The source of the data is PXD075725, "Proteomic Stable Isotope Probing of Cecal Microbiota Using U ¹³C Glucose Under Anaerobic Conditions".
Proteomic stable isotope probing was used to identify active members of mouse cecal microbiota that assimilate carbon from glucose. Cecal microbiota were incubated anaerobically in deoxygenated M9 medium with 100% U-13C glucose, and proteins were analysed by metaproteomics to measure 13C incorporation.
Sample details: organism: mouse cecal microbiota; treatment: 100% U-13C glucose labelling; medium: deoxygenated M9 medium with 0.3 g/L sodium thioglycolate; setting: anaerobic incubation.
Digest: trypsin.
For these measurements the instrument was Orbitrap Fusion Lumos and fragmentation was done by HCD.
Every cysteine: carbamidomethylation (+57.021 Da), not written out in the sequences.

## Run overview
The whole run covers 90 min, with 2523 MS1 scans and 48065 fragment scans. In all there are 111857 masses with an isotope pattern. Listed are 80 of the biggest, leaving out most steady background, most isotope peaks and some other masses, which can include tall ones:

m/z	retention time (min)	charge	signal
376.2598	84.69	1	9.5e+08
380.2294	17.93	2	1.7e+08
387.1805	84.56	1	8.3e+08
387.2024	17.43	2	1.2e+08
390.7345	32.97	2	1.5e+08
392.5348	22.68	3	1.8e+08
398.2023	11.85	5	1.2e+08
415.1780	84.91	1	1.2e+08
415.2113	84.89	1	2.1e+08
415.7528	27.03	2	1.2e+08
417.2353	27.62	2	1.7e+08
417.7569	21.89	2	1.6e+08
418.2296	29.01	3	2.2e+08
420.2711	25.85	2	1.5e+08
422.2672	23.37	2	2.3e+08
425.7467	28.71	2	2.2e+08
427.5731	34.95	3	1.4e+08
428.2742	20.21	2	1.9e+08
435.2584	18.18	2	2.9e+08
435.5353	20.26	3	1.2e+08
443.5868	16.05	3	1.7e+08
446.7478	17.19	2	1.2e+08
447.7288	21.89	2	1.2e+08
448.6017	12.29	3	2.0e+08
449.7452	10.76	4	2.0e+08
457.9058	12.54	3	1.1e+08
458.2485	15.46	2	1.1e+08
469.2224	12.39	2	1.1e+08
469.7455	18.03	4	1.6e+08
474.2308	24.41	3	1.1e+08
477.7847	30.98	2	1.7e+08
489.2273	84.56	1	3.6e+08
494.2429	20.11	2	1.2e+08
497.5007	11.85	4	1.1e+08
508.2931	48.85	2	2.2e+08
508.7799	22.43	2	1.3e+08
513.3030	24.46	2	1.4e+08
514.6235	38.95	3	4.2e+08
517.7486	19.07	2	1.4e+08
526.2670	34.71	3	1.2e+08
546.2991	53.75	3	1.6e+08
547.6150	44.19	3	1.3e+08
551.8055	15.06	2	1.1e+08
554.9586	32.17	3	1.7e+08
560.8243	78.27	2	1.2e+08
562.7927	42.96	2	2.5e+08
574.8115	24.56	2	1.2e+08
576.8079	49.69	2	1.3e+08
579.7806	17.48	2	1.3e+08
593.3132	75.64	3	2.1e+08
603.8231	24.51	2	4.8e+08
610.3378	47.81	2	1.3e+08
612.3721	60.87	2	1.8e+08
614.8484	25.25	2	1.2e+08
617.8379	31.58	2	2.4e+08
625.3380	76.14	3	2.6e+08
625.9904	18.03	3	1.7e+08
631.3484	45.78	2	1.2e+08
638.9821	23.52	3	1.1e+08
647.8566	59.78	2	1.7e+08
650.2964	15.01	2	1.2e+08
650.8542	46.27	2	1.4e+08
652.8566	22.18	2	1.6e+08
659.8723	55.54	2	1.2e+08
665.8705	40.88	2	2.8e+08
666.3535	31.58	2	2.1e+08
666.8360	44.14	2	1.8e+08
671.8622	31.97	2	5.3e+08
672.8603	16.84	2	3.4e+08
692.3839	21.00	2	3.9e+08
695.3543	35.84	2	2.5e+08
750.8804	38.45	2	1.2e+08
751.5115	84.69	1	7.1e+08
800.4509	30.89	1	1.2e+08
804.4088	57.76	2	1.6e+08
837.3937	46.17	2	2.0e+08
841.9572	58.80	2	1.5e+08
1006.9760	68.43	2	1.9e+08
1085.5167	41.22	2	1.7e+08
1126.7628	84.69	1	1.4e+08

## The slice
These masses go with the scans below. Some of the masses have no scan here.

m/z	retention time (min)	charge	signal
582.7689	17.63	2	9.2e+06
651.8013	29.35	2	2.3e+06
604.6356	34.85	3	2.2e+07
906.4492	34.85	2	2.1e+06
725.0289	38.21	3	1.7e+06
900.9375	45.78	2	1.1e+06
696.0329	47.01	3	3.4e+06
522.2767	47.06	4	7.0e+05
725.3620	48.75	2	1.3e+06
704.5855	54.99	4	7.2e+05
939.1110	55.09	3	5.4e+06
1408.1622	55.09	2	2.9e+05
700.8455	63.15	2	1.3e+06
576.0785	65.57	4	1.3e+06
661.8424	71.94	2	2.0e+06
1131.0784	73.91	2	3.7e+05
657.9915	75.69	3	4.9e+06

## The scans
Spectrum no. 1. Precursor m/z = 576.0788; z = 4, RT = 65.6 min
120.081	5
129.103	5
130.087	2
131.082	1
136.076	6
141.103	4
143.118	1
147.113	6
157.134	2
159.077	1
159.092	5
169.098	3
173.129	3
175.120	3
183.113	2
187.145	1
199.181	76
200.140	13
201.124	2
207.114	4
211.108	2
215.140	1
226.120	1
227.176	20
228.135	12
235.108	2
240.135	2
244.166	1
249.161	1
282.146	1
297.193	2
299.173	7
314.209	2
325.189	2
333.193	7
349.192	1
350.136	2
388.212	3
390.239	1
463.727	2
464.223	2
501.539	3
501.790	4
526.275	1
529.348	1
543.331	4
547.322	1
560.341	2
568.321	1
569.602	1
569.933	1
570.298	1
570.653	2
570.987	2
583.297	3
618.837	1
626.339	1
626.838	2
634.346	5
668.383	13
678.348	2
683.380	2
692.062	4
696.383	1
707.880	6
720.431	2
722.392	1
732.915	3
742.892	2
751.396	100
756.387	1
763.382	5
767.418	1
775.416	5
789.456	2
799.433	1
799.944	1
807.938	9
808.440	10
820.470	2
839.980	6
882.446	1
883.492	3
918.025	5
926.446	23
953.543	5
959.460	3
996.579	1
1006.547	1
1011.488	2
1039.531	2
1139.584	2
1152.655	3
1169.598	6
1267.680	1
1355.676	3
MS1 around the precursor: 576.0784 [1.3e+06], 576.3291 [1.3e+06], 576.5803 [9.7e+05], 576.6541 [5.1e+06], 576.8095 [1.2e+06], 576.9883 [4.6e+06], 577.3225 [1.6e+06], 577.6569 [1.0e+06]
Matches: unidentified

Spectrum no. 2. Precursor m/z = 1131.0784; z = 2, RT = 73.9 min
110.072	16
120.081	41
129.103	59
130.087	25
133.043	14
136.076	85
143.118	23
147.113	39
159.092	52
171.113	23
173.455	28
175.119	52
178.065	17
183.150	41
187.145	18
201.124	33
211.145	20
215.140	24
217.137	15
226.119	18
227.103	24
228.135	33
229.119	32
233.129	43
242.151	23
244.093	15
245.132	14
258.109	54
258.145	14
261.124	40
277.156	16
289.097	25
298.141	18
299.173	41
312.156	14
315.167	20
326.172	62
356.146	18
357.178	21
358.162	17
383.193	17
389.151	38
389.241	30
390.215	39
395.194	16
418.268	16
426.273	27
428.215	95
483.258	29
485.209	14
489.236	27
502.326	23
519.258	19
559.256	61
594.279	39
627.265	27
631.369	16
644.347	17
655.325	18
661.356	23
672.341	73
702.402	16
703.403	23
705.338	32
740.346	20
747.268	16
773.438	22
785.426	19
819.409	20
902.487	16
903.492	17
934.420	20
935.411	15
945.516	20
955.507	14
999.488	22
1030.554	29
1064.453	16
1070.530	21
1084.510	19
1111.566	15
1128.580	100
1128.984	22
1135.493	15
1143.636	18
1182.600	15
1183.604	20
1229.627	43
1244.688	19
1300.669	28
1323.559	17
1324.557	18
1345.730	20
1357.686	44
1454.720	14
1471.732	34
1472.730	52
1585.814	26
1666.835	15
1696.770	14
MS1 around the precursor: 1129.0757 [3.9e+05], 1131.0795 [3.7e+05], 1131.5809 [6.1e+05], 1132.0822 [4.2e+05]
Matches: {"VEEATGTDLTTLQQAADVLASK": "high"}
Peak identities: y_1-H2O 129.103, y_1-NH3 130.087, y_1 147.113, a_2 201.124, b_2 229.119, b_3 358.162, y_4 418.268, y_7 703.403, y_10 1030.554, y_11 1143.636, y_12 1244.688, y_13 1345.730

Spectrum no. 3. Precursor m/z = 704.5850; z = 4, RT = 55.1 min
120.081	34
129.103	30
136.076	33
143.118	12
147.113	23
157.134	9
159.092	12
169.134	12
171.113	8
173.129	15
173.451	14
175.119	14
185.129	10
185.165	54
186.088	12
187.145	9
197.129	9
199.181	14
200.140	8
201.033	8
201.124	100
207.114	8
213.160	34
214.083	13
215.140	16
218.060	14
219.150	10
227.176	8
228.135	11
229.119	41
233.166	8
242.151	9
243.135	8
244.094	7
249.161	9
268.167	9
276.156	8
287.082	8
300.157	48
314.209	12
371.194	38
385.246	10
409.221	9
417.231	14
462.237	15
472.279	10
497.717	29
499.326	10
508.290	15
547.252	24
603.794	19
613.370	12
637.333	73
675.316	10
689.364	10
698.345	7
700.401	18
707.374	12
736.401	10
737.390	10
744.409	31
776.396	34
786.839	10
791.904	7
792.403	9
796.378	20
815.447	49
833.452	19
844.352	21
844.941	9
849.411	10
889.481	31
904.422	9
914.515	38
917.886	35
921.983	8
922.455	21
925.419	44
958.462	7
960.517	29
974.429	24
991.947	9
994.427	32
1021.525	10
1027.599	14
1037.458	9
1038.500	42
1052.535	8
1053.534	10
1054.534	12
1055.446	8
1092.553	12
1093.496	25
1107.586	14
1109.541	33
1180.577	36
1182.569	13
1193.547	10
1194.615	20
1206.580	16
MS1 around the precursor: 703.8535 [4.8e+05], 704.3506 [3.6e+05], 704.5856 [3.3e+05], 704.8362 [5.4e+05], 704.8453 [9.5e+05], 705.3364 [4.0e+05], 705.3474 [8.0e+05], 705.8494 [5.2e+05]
Matches: {"LVAGAVEMENTAAHESEENPVEVYAR": "high"}
Peak identities: immonium Y 136.076, y_1 175.119, a_2 185.165, b_2 213.160, y_3 409.221, y_7(2+) 417.231, y_4 508.290, y_5 637.333, y_6 736.401, y_7-H2O 815.447, y_7 833.452, b_19(2+) 991.947, y_21-H2O(2+) 1193.547
Likely co-fragmented peptide: SLLAVSEAYPDLK/2 at m/z 703.38, with y_1 147.113, b_2 201.124, b_3 314.209, b_4 385.246, y_4 472.279, y_8 922.455, y_9 1021.525, y_10 1092.553

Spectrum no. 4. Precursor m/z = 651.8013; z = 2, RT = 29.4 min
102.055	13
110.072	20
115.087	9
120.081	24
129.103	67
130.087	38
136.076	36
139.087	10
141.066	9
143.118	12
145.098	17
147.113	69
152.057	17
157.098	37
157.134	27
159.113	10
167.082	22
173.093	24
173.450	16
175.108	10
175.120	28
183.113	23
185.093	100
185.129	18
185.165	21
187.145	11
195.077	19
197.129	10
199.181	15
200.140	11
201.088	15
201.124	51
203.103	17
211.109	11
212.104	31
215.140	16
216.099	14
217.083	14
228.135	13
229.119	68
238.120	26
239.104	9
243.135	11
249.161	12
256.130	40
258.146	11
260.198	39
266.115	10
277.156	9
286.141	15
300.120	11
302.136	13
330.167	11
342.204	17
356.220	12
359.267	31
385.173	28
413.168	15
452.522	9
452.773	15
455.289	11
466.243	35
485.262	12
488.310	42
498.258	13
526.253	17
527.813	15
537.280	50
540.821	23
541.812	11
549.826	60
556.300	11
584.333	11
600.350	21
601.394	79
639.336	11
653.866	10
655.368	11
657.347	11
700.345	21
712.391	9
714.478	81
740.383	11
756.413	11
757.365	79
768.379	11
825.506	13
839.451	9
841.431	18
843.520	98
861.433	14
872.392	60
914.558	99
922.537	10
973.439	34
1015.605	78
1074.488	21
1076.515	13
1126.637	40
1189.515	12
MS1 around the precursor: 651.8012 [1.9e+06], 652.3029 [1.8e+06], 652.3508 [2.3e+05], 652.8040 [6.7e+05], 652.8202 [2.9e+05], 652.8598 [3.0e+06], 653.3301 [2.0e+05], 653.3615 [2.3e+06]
Matches: {"LDTTDGYAGSFR": "very high"}
Peak identities: immonium F 120.081, immonium Y 136.076, y_1 175.120, a_2 201.124, b_2-H2O 211.109, internal AGS 216.099, b_2 229.119, b_3 330.167, y_4 466.243, y_5 537.280, y_6 700.345, y_7 757.365, y_8 872.392, y_9 973.439, y_10 1074.488, y_11 1189.515

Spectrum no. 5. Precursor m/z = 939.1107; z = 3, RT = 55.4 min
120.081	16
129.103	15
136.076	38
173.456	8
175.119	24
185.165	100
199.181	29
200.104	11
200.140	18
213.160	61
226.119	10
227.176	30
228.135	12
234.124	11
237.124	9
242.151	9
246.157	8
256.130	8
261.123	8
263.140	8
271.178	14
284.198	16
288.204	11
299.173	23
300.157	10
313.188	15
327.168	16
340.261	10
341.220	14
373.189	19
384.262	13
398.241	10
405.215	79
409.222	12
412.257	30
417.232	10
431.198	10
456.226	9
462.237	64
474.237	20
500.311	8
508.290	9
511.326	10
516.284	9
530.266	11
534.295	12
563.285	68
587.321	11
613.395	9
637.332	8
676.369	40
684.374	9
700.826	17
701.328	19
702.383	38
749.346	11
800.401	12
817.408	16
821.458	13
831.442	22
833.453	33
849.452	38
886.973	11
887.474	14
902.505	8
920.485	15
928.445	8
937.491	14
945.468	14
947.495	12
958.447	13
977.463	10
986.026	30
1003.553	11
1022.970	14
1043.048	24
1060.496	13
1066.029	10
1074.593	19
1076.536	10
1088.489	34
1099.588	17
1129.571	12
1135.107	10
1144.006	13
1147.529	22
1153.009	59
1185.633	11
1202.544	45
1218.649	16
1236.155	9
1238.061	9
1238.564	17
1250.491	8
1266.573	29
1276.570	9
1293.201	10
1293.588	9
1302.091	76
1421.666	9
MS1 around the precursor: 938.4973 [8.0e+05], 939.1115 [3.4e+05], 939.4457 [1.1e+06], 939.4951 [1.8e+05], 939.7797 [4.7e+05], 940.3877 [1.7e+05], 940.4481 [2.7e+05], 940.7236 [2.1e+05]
Same neutral mass as scan 3, in a different charge state and at about the same time. Shared peaks include scan 3's b_2, y_1, y_3, y_4, y_5, y_7 and y_7(2+).
Matches: {"LVAGAVEMENTAAHESEENPVEVYAR": "very high"}
Peak identities: immonium Y 136.076, y_1 175.119, a_2 185.165, internal AGA 200.104, b_2 213.160, internal VAG 228.135, y_2 246.157, b_3 284.198, internal VAGA 299.173, internal AVE 300.157, b_4 341.220, a_5 384.262, y_3 409.222, b_5 412.257, y_7(2+) 417.232, internal AVEM 431.198, y_4 508.290, b_6 511.326, y_5 637.332, y_7 833.453, y_8 947.495, y_17(2+) 958.447, y_18(2+) 1022.970, y_9 1076.536, y_19(2+) 1088.489, y_20-H2O(2+) 1144.006, y_20(2+) 1153.009, y_21(2+) 1202.544, y_22(2+) 1238.061, y_22(2+) 13C 1238.564, y_23(2+) 1266.573, y_24-NH3(2+) 1293.588, y_24(2+) 1302.091, y_12 1421.666

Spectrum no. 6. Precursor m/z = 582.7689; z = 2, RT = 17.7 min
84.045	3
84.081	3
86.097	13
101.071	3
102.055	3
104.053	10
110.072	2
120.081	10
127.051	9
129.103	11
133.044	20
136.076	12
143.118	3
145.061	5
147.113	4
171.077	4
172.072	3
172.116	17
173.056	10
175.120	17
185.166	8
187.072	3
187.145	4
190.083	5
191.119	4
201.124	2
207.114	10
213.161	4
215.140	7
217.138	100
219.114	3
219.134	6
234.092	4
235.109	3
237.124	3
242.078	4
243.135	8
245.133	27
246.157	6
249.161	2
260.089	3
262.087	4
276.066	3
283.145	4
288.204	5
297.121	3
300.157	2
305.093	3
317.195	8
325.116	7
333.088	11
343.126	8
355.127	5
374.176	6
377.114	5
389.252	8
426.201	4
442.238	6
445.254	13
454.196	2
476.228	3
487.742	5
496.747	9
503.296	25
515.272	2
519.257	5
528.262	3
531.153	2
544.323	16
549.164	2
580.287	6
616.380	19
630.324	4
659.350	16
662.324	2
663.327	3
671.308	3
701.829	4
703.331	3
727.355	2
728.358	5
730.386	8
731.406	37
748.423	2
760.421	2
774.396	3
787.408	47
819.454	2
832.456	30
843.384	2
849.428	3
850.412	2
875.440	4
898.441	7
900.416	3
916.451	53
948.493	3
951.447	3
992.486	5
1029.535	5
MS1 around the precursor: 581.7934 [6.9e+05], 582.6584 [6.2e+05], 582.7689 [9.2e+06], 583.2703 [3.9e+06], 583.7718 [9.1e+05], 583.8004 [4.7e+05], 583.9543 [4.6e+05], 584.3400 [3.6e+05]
Matches: {"GDCTDINTLR": "very high"}
Peak identities: immonium L/I 86.097, immonium C(cam) 133.044, a_2 145.061, b_2 173.056, y_1 175.120, y_2 288.204, a_3 305.093, b_3 333.088, internal DCT 377.114, y_3 389.252, y_8-H2O(2+) 487.742, y_8(2+) 496.747, y_4 503.296, b_5-H2O 531.153, b_5 549.164, y_5 616.380, y_6 731.406, y_7 832.456, y_8 992.486

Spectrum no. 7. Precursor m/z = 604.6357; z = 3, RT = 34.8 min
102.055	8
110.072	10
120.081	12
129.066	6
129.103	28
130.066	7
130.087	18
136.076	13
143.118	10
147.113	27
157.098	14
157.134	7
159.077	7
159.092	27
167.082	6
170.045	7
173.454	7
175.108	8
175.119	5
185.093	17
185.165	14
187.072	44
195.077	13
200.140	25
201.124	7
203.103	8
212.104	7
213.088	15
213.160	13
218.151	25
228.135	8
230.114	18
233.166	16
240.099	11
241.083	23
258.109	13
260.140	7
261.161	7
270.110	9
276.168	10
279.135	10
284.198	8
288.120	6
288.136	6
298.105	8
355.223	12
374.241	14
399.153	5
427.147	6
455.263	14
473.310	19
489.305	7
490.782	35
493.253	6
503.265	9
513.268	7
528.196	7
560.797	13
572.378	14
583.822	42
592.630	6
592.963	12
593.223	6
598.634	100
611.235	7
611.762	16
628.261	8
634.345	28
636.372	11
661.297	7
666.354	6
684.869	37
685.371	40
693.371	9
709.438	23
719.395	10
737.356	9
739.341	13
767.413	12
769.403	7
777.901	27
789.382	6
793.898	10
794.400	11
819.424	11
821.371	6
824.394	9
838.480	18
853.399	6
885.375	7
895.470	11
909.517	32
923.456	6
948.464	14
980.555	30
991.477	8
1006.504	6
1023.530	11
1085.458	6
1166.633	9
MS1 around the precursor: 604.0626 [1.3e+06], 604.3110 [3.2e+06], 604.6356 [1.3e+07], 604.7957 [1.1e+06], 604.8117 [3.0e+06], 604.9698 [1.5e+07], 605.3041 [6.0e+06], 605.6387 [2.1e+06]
Matches: {"QEGETTWAAEHVVGVAK": "very high"}
Peak identities: immonium E 102.055, immonium H 110.072, y_1-H2O 129.103, y_1-NH3 130.087, y_1 147.113, internal VG 157.098, internal EG-CO 159.077, immonium W 159.092, internal TT-CO 175.108, internal TT-H2O 185.093, internal EG 187.072, y_2-H2O 200.140, y_2-NH3 201.124, internal TT 203.103, y_2 218.151, internal GVA 228.135, a_2 230.114, b_2-H2O 240.099, b_2-NH3 241.083, b_2 258.109, internal TW-CO 260.140, internal GET-H2O 270.110, internal GET 288.120, internal TW 288.136, b_3-NH3 298.105, y_7(2+) 355.223, y_4 374.241, b_4-NH3 427.147, y_9(2+) 455.263, y_5 473.310, y_10(2+) 490.782, b_5-NH3 528.196, y_6 572.378, y_11(2+) 583.822, precursor-H2O(3+) 598.634, b_11-H2O(2+) 611.762, b_6-H2O 628.261, y_12(2+) 634.345, b_12-H2O(2+) 661.297, y_13(2+) 684.869, y_13(2+) 13C 685.371, y_7 709.438, b_14-H2O(2+) 739.341, y_15(2+) 777.901, b_16-H2O(2+) 824.394, y_8 838.480, b_8-H2O 885.375, y_9 909.517, y_10 980.555, b_10-H2O 1085.458, y_11 1166.633

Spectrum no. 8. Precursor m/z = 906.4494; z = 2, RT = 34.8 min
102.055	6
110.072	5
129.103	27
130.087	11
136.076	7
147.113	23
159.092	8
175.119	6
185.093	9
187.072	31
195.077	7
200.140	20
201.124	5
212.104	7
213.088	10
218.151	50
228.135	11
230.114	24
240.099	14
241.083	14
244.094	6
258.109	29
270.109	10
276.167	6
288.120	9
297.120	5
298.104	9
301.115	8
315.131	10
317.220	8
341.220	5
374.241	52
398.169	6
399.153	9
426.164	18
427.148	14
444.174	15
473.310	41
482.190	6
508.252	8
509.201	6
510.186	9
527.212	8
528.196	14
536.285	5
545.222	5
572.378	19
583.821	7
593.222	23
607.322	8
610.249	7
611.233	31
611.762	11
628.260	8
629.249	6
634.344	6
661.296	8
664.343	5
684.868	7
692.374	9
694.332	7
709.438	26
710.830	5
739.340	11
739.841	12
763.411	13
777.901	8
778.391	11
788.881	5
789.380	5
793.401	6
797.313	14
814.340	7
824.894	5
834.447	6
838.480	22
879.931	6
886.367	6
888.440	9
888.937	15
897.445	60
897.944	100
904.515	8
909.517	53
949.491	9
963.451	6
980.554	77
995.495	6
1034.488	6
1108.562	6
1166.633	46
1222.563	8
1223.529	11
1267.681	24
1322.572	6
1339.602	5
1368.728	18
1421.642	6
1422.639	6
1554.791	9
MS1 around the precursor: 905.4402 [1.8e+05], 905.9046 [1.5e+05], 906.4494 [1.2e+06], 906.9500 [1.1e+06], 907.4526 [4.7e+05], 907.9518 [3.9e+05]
Same neutral mass as scan 7, at another charge and at about the same time. The peaks in common include that scan's y_8, y_9, y_10, y_11, y_11(2+), y_12(2+), y_13(2+) and y_15(2+).
Matches: {"QEGETTWAAEHVVGVAK": "very high"}
Peak identities: immonium E 102.055, immonium H 110.072, y_1-H2O 129.103, y_1-NH3 130.087, y_1 147.113, immonium W 159.092, internal EG 187.072, y_2-H2O 200.140, y_2-NH3 201.124, y_2 218.151, internal GVA 228.135, a_2 230.114, b_2-H2O 240.099, b_2-NH3 241.083, b_2 258.109, internal GET-H2O 270.109, internal GET 288.120, b_3-H2O 297.120, b_3-NH3 298.104, b_3 315.131, y_3 317.220, y_4 374.241, b_4-H2O 426.164, b_4-NH3 427.148, b_4 444.174, y_5 473.310, b_5-H2O 527.212, b_5-NH3 528.196, b_5 545.222, y_6 572.378, y_11(2+) 583.821, b_11-H2O(2+) 611.762, b_6-H2O 628.260, b_6-NH3 629.249, y_12(2+) 634.344, b_12-H2O(2+) 661.296, y_13(2+) 684.868, y_7 709.438, b_13-H2O(2+) 710.830, b_14-H2O(2+) 739.340, b_14-H2O(2+) 13C 739.841, y_15(2+) 777.901, b_15-H2O(2+) 788.881, b_15-H2O(2+) 13C 789.380, b_7-H2O 814.340, b_16-NH3(2+) 824.894, y_8 838.480, b_8-NH3 886.367, precursor-H2O(2+) 897.445, precursor-NH3(2+) 897.944, y_9 909.517, y_10 980.554, y_11 1166.633, y_12 1267.681, b_12-NH3 1322.572, b_12 1339.602, y_13 1368.728, b_13-NH3 1421.642, b_13-NH3 13C 1422.639, y_15 1554.791

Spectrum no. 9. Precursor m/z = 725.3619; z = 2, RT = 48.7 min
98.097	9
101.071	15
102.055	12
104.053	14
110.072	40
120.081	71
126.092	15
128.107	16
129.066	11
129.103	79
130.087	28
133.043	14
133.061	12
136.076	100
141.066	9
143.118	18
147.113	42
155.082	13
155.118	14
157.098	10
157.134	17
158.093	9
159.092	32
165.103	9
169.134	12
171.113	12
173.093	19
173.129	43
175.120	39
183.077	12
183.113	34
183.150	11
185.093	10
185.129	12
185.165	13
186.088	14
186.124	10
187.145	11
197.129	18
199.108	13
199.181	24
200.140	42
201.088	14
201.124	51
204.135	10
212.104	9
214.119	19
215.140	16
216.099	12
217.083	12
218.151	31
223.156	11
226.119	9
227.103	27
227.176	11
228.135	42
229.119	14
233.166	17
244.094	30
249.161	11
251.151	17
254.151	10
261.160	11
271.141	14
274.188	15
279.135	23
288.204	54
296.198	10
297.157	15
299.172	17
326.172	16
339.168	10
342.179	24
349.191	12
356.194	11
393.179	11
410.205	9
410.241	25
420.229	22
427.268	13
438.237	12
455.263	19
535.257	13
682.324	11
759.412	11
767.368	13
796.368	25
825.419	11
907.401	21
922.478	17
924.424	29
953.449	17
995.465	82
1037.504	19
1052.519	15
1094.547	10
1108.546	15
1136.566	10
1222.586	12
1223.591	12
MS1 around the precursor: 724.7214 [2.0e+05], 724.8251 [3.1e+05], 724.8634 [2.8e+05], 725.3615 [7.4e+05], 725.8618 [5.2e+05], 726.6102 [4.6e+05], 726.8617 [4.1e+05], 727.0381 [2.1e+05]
Matches: {"AGVNLAQNFDAMAK": "very high"}
Peak identities: a_2 101.071, immonium M 104.053, immonium F 120.081, b_2 129.066, y_1-H2O 129.103, y_1-NH3 130.087, y_1 147.113, a_3 200.140, y_2-NH3 201.124, y_2 218.151, b_3 228.135, internal GVN 271.141, internal NLA 299.172, b_4 342.179, y_3 349.191, y_4 420.229, a_5 427.268, b_5-NH3 438.237, b_5 455.263, y_5 535.257, y_6 682.324, y_7 796.368, y_8-NH3 907.401, y_8 924.424, y_9 995.465, y_10 1108.546, y_11 1222.586, y_11 13C 1223.591

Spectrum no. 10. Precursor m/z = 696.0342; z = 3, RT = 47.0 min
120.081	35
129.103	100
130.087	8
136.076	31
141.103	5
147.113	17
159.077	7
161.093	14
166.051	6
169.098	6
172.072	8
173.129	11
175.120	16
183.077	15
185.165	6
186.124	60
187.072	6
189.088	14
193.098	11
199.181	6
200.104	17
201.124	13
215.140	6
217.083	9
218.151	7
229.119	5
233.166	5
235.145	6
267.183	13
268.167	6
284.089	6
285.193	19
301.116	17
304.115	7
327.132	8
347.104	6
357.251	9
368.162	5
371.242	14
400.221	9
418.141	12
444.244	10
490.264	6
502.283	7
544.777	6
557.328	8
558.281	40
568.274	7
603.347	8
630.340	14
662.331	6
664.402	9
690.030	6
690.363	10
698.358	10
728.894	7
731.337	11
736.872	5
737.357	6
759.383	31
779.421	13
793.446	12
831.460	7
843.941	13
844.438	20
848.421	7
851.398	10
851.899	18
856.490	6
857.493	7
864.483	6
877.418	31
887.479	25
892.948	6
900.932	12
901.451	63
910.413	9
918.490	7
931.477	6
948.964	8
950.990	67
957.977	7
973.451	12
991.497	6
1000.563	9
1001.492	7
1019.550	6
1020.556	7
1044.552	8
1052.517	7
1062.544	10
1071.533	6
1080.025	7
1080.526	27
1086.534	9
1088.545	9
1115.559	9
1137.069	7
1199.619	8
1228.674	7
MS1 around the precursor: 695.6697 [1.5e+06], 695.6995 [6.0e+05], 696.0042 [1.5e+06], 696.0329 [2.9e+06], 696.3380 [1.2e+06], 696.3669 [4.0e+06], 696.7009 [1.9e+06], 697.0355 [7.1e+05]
Matches: {"GKVDETEVDLLKEQMPVR": "very high"}
Peak identities: b_2-NH3 169.098, y_1 175.120, b_2 186.124, b_3-H2O 267.183, b_3-NH3 268.167, b_3 285.193, y_3 371.242, b_4 400.221, y_7(2+) 444.244, y_4 502.283, y_9(2+) 557.328, y_5 630.340, precursor-H2O(3+) 690.030, precursor-NH3(3+) 690.363, y_6 759.383, y_13(2+) 779.421, y_14(2+) 843.941, y_14(2+) 13C 844.438, y_7 887.479, y_15-NH3(2+) 892.948, y_15(2+) 901.451, y_16(2+) 950.990, b_9 973.451, y_8 1000.563, b_10 1086.534, b_11 1199.619, y_10 1228.674
Likely co-fragmented peptide: TDSPFLYEYTR/2 at m/z 696.33, with b_2 217.083, b_3 304.115, y_4 568.274, y_5 731.337, y_7 991.497, y_8 1088.545

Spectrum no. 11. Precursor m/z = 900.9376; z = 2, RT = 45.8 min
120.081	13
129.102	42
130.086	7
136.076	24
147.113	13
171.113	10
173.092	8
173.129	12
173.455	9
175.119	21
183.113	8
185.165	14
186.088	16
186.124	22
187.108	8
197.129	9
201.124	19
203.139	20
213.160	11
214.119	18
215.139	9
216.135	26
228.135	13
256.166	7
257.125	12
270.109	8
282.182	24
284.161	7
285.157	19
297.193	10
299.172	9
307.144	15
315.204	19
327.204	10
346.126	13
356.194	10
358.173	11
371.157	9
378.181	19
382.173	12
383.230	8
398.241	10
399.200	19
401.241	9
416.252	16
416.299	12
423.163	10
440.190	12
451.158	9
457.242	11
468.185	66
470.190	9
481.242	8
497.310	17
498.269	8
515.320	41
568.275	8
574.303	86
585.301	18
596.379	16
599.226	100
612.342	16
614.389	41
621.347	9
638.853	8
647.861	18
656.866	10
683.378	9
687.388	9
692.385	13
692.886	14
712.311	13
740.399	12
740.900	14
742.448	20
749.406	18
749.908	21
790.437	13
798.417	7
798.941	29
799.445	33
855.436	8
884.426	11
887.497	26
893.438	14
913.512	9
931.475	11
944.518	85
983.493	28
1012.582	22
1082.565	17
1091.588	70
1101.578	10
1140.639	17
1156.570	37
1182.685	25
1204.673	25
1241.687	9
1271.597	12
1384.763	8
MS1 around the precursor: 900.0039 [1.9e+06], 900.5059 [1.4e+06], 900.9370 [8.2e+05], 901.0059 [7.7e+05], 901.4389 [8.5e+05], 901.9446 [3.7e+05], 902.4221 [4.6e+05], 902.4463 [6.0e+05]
Matches: {"VSLTEDPENEIPVACK": "high"}
Peak identities: y_1-H2O 129.102, y_1-NH3 130.086, y_1 147.113, b_2 187.108, b_3-H2O 282.182, y_2 307.144, y_3 378.181, b_4-H2O 383.230, b_4 401.241, y_5 574.303, y_6 687.388, y_7-H2O 798.417, y_10 1156.570, y_11 1271.597

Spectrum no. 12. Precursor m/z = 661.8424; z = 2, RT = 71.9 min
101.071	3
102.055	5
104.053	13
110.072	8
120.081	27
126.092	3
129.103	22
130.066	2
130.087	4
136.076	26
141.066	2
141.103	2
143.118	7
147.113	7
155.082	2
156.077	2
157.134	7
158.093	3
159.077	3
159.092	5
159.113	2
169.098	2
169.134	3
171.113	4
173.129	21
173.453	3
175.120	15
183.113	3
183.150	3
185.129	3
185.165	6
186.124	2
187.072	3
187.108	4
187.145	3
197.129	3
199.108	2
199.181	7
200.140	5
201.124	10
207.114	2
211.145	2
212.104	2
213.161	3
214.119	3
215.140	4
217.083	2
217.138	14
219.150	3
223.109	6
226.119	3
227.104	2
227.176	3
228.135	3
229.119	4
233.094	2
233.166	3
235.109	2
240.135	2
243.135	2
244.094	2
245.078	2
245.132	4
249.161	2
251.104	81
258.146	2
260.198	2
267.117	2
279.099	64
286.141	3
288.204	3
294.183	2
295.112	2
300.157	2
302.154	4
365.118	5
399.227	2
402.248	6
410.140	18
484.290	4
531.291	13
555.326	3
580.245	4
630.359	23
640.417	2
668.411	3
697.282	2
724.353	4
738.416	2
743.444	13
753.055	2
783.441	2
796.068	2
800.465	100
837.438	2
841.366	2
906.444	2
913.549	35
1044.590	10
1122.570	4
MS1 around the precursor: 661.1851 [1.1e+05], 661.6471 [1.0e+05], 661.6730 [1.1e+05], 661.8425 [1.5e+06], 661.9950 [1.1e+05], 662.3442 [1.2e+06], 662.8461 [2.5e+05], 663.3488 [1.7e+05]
Matches: {"DYMIGLVENLR": "very high"}
Peak identities: immonium E 102.055, immonium M 104.053, immonium Y 136.076, internal IG-CO 143.118, y_1-NH3 158.093, internal IG 171.113, y_1 175.120, internal LV-CO 185.165, internal NL-CO 200.140, internal VE-CO 201.124, internal LV 213.161, internal MI-CO 217.138, internal NL 228.135, internal VE 229.119, internal EN 244.094, internal MI 245.132, a_2 251.104, internal YM-CO 267.117, b_2 279.099, y_2 288.204, internal YM 295.112, internal MIG 302.154, internal GLVE 399.227, y_3 402.248, b_3 410.140, y_4 531.291, b_5 580.245, y_5 630.359, y_6 743.444, y_7-NH3 783.441, y_7 800.465, y_8 913.549, y_9 1044.590

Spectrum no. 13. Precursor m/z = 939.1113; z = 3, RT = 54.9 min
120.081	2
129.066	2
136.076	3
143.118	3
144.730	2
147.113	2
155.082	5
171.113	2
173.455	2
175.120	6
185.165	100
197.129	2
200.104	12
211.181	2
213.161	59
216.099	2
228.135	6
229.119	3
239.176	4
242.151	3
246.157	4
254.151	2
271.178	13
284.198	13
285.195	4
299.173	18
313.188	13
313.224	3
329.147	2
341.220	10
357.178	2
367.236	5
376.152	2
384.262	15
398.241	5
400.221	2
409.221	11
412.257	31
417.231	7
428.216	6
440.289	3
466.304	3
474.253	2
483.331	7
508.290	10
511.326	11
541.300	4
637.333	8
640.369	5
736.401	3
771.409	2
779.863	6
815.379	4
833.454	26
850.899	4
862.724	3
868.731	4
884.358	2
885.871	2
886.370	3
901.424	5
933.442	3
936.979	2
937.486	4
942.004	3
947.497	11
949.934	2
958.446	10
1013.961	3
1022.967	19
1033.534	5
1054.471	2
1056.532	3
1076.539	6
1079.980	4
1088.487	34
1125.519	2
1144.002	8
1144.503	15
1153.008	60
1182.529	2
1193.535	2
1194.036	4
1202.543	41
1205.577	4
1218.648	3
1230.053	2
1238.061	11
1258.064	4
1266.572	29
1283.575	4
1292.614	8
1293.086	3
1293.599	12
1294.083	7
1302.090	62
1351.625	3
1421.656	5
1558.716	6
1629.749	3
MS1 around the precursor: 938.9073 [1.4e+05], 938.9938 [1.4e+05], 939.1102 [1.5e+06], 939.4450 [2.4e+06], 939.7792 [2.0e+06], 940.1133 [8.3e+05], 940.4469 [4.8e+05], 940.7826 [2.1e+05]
Same neutral mass as scan 3, at another charge and at about the same time. Recurring here: scan 3's b_2, y_1, y_3, y_4, y_5, y_6, y_7 and y_7(2+).
Matches: {"LVAGAVEMENTAAHESEENPVEVYAR": "very high"}
Peak identities: internal AG 129.066, immonium Y 136.076, internal VA-CO 143.118, internal VA 171.113, y_1 175.120, a_2 185.165, internal PV 197.129, internal AGA 200.104, b_2 213.161, internal NT 216.099, internal VAG 228.135, internal VE 229.119, y_2 246.157, b_3 284.198, internal VAGA 299.173, a_4 313.224, b_4 341.220, internal GAVE 357.178, a_5 384.262, y_3 409.221, b_5 412.257, y_7(2+) 417.231, y_8(2+) 474.253, a_6 483.331, y_4 508.290, b_6 511.326, y_5 637.333, b_7 640.369, y_6 736.401, b_8 771.409, y_13(2+) 779.863, y_14(2+) 815.379, y_7 833.454, y_15(2+) 850.899, y_16(2+) 901.424, precursor-NH3(3+) 933.442, y_8 947.497, y_17-NH3(2+) 949.934, y_17(2+) 958.446, y_18-H2O(2+) 1013.961, y_18(2+) 1022.967, y_9 1076.539, y_19-NH3(2+) 1079.980, y_19(2+) 1088.487, y_20-H2O(2+) 1144.002, y_20-NH3(2+) 1144.503, y_20(2+) 1153.008, y_21-H2O(2+) 1193.535, y_21-NH3(2+) 1194.036, y_21(2+) 1202.543, y_10 1205.577, y_22(2+) 1238.061, y_23-NH3(2+) 1258.064, y_23(2+) 1266.572, y_11 1292.614, y_24-H2O(2+) 1293.086, y_24(2+) 1302.090, y_25(2+) 1351.625, y_12 1421.656, y_13 1558.716, y_14 1629.749

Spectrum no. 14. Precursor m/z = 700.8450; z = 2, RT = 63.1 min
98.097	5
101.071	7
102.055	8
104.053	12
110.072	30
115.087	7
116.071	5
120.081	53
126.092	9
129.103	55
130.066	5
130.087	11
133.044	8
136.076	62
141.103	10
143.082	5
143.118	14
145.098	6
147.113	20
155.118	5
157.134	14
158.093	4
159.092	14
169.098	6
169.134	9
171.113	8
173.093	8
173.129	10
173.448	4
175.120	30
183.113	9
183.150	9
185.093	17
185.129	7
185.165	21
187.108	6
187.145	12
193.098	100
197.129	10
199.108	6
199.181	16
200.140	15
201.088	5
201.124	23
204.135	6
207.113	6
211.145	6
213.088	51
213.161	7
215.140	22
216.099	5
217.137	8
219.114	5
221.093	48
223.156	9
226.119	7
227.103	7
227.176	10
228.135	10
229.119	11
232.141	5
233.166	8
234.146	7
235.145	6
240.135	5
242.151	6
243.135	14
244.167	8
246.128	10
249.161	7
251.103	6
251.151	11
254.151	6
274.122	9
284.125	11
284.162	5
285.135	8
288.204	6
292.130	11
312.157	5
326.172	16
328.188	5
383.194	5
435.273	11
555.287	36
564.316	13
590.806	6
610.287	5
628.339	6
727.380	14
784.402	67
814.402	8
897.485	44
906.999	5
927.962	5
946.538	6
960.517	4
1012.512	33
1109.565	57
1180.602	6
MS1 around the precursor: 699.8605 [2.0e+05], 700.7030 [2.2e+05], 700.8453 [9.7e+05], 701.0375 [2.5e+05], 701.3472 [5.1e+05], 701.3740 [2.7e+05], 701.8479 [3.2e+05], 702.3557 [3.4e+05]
Matches: {"GYAPDLGYEFLR": "very high"}
Peak identities: immonium E 102.055, immonium F 120.081, immonium Y 136.076, internal AP-CO 141.103, internal LG-CO 143.118, y_1-NH3 158.093, internal AP 169.098, internal LG 171.113, y_1 175.120, internal PD-CO 185.093, a_2 193.098, internal DL-CO 201.124, internal PD 213.088, b_2 221.093, internal DL 229.119, b_3-H2O 274.122, internal APD 284.125, y_2 288.204, b_3 292.130, internal PDL 326.172, internal PDLG 383.194, y_3 435.273, y_9(2+) 555.287, y_4 564.316, y_10(2+) 590.806, y_5 727.380, y_6 784.402, y_7 897.485, y_8 1012.512, y_9 1109.565, y_10 1180.602

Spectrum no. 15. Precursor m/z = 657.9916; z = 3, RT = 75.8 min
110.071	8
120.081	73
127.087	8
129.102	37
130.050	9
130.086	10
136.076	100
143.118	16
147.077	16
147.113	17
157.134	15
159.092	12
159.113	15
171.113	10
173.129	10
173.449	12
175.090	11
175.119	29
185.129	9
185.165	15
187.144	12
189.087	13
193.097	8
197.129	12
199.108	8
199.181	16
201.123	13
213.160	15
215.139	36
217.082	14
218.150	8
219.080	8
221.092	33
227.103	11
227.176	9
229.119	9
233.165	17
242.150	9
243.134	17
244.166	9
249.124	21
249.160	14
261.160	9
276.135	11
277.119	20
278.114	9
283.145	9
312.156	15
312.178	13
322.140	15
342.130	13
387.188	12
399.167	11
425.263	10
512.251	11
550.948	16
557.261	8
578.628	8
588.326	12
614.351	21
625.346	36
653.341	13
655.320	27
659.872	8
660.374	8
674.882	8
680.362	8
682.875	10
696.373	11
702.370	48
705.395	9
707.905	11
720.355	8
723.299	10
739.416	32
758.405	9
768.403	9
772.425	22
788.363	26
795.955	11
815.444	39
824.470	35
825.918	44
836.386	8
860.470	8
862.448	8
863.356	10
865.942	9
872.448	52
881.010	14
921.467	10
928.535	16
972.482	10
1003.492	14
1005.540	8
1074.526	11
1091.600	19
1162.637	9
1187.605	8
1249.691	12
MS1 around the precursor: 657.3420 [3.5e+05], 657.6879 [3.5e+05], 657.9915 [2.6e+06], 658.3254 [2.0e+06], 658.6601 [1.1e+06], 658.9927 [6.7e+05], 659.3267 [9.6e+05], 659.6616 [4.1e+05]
Matches: {"YGTPEDFAYLINYLHR": "very high"}
Peak identities: immonium H 110.071, immonium F 120.081, immonium Y 136.076, y_1 175.119, a_2 193.097, b_2 221.092, y_2 312.178, b_3 322.140, internal PED 342.130, y_3 425.263, y_13(3+) 550.948, y_4 588.326, y_5 702.370, internal PEDFAY 723.299, y_13(2+) 825.918, b_8-H2O 863.356, y_7 928.535, y_8 1091.600, y_9 1162.637

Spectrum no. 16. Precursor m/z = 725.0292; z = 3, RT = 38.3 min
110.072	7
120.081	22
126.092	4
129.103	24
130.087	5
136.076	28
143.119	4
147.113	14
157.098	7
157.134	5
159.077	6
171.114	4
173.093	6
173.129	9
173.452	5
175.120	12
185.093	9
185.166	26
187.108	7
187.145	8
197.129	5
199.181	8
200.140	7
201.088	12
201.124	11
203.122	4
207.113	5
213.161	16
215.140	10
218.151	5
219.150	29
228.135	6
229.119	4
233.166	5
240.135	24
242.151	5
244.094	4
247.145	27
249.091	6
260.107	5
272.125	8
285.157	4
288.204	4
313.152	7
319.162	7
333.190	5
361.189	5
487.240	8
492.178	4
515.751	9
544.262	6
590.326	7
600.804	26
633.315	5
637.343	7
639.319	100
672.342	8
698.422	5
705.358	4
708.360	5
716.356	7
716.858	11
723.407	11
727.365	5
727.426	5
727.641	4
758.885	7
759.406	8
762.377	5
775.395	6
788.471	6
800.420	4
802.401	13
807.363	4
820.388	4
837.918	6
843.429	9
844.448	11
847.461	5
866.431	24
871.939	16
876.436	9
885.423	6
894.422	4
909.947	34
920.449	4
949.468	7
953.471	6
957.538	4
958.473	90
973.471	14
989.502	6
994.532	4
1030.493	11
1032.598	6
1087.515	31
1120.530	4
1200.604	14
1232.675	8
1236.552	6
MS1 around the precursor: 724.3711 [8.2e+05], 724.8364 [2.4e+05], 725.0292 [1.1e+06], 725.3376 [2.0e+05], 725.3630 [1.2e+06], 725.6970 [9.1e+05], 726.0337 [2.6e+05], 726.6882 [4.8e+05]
Matches: {"ASVPSGASTGVNEALELRDGDK": "high"}
Peak identities: y_1-H2O 129.103, y_1-NH3 130.087, y_1 147.113, b_2 159.077, b_3-H2O 240.135, internal PSGA 313.152, y_3 319.162, y_19(3+) 639.319, y_20(3+) 672.342, y_13(2+) 708.360, y_14(2+) 758.885, y_15(2+) 802.401, y_16(2+) 837.918, y_17(2+) 866.431, y_18(2+) 909.947, y_19-H2O(2+) 949.468, y_19(2+) 958.473
Likely co-fragmented peptide: FVIGGPNGDSGLTGR/2 at m/z 723.87, with y_1 175.120, b_2 247.145, y_3 333.190, y_6 590.326, y_7 705.358, y_8 762.377, y_10 973.471, y_11 1030.493, y_12 1087.515, y_13 1200.604

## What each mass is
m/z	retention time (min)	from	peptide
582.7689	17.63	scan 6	GDCTDINTLR
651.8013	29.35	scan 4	LDTTDGYAGSFR
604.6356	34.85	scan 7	QEGETTWAAEHVVGVAK
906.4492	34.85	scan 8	QEGETTWAAEHVVGVAK
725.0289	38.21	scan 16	ASVPSGASTGVNEALELRDGDK
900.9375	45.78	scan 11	VSLTEDPENEIPVACK
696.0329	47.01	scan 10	GKVDETEVDLLKEQMPVR
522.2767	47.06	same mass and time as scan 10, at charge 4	GKVDETEVDLLKEQMPVR
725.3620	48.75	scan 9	AGVNLAQNFDAMAK
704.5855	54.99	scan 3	LVAGAVEMENTAAHESEENPVEVYAR
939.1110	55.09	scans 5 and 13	LVAGAVEMENTAAHESEENPVEVYAR
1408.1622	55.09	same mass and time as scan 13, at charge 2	LVAGAVEMENTAAHESEENPVEVYAR
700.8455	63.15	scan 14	GYAPDLGYEFLR
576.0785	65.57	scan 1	unassigned
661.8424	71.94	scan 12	DYMIGLVENLR
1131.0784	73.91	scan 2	VEEATGTDLTTLQQAADVLASK
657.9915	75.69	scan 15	YGTPEDFAYLINYLHR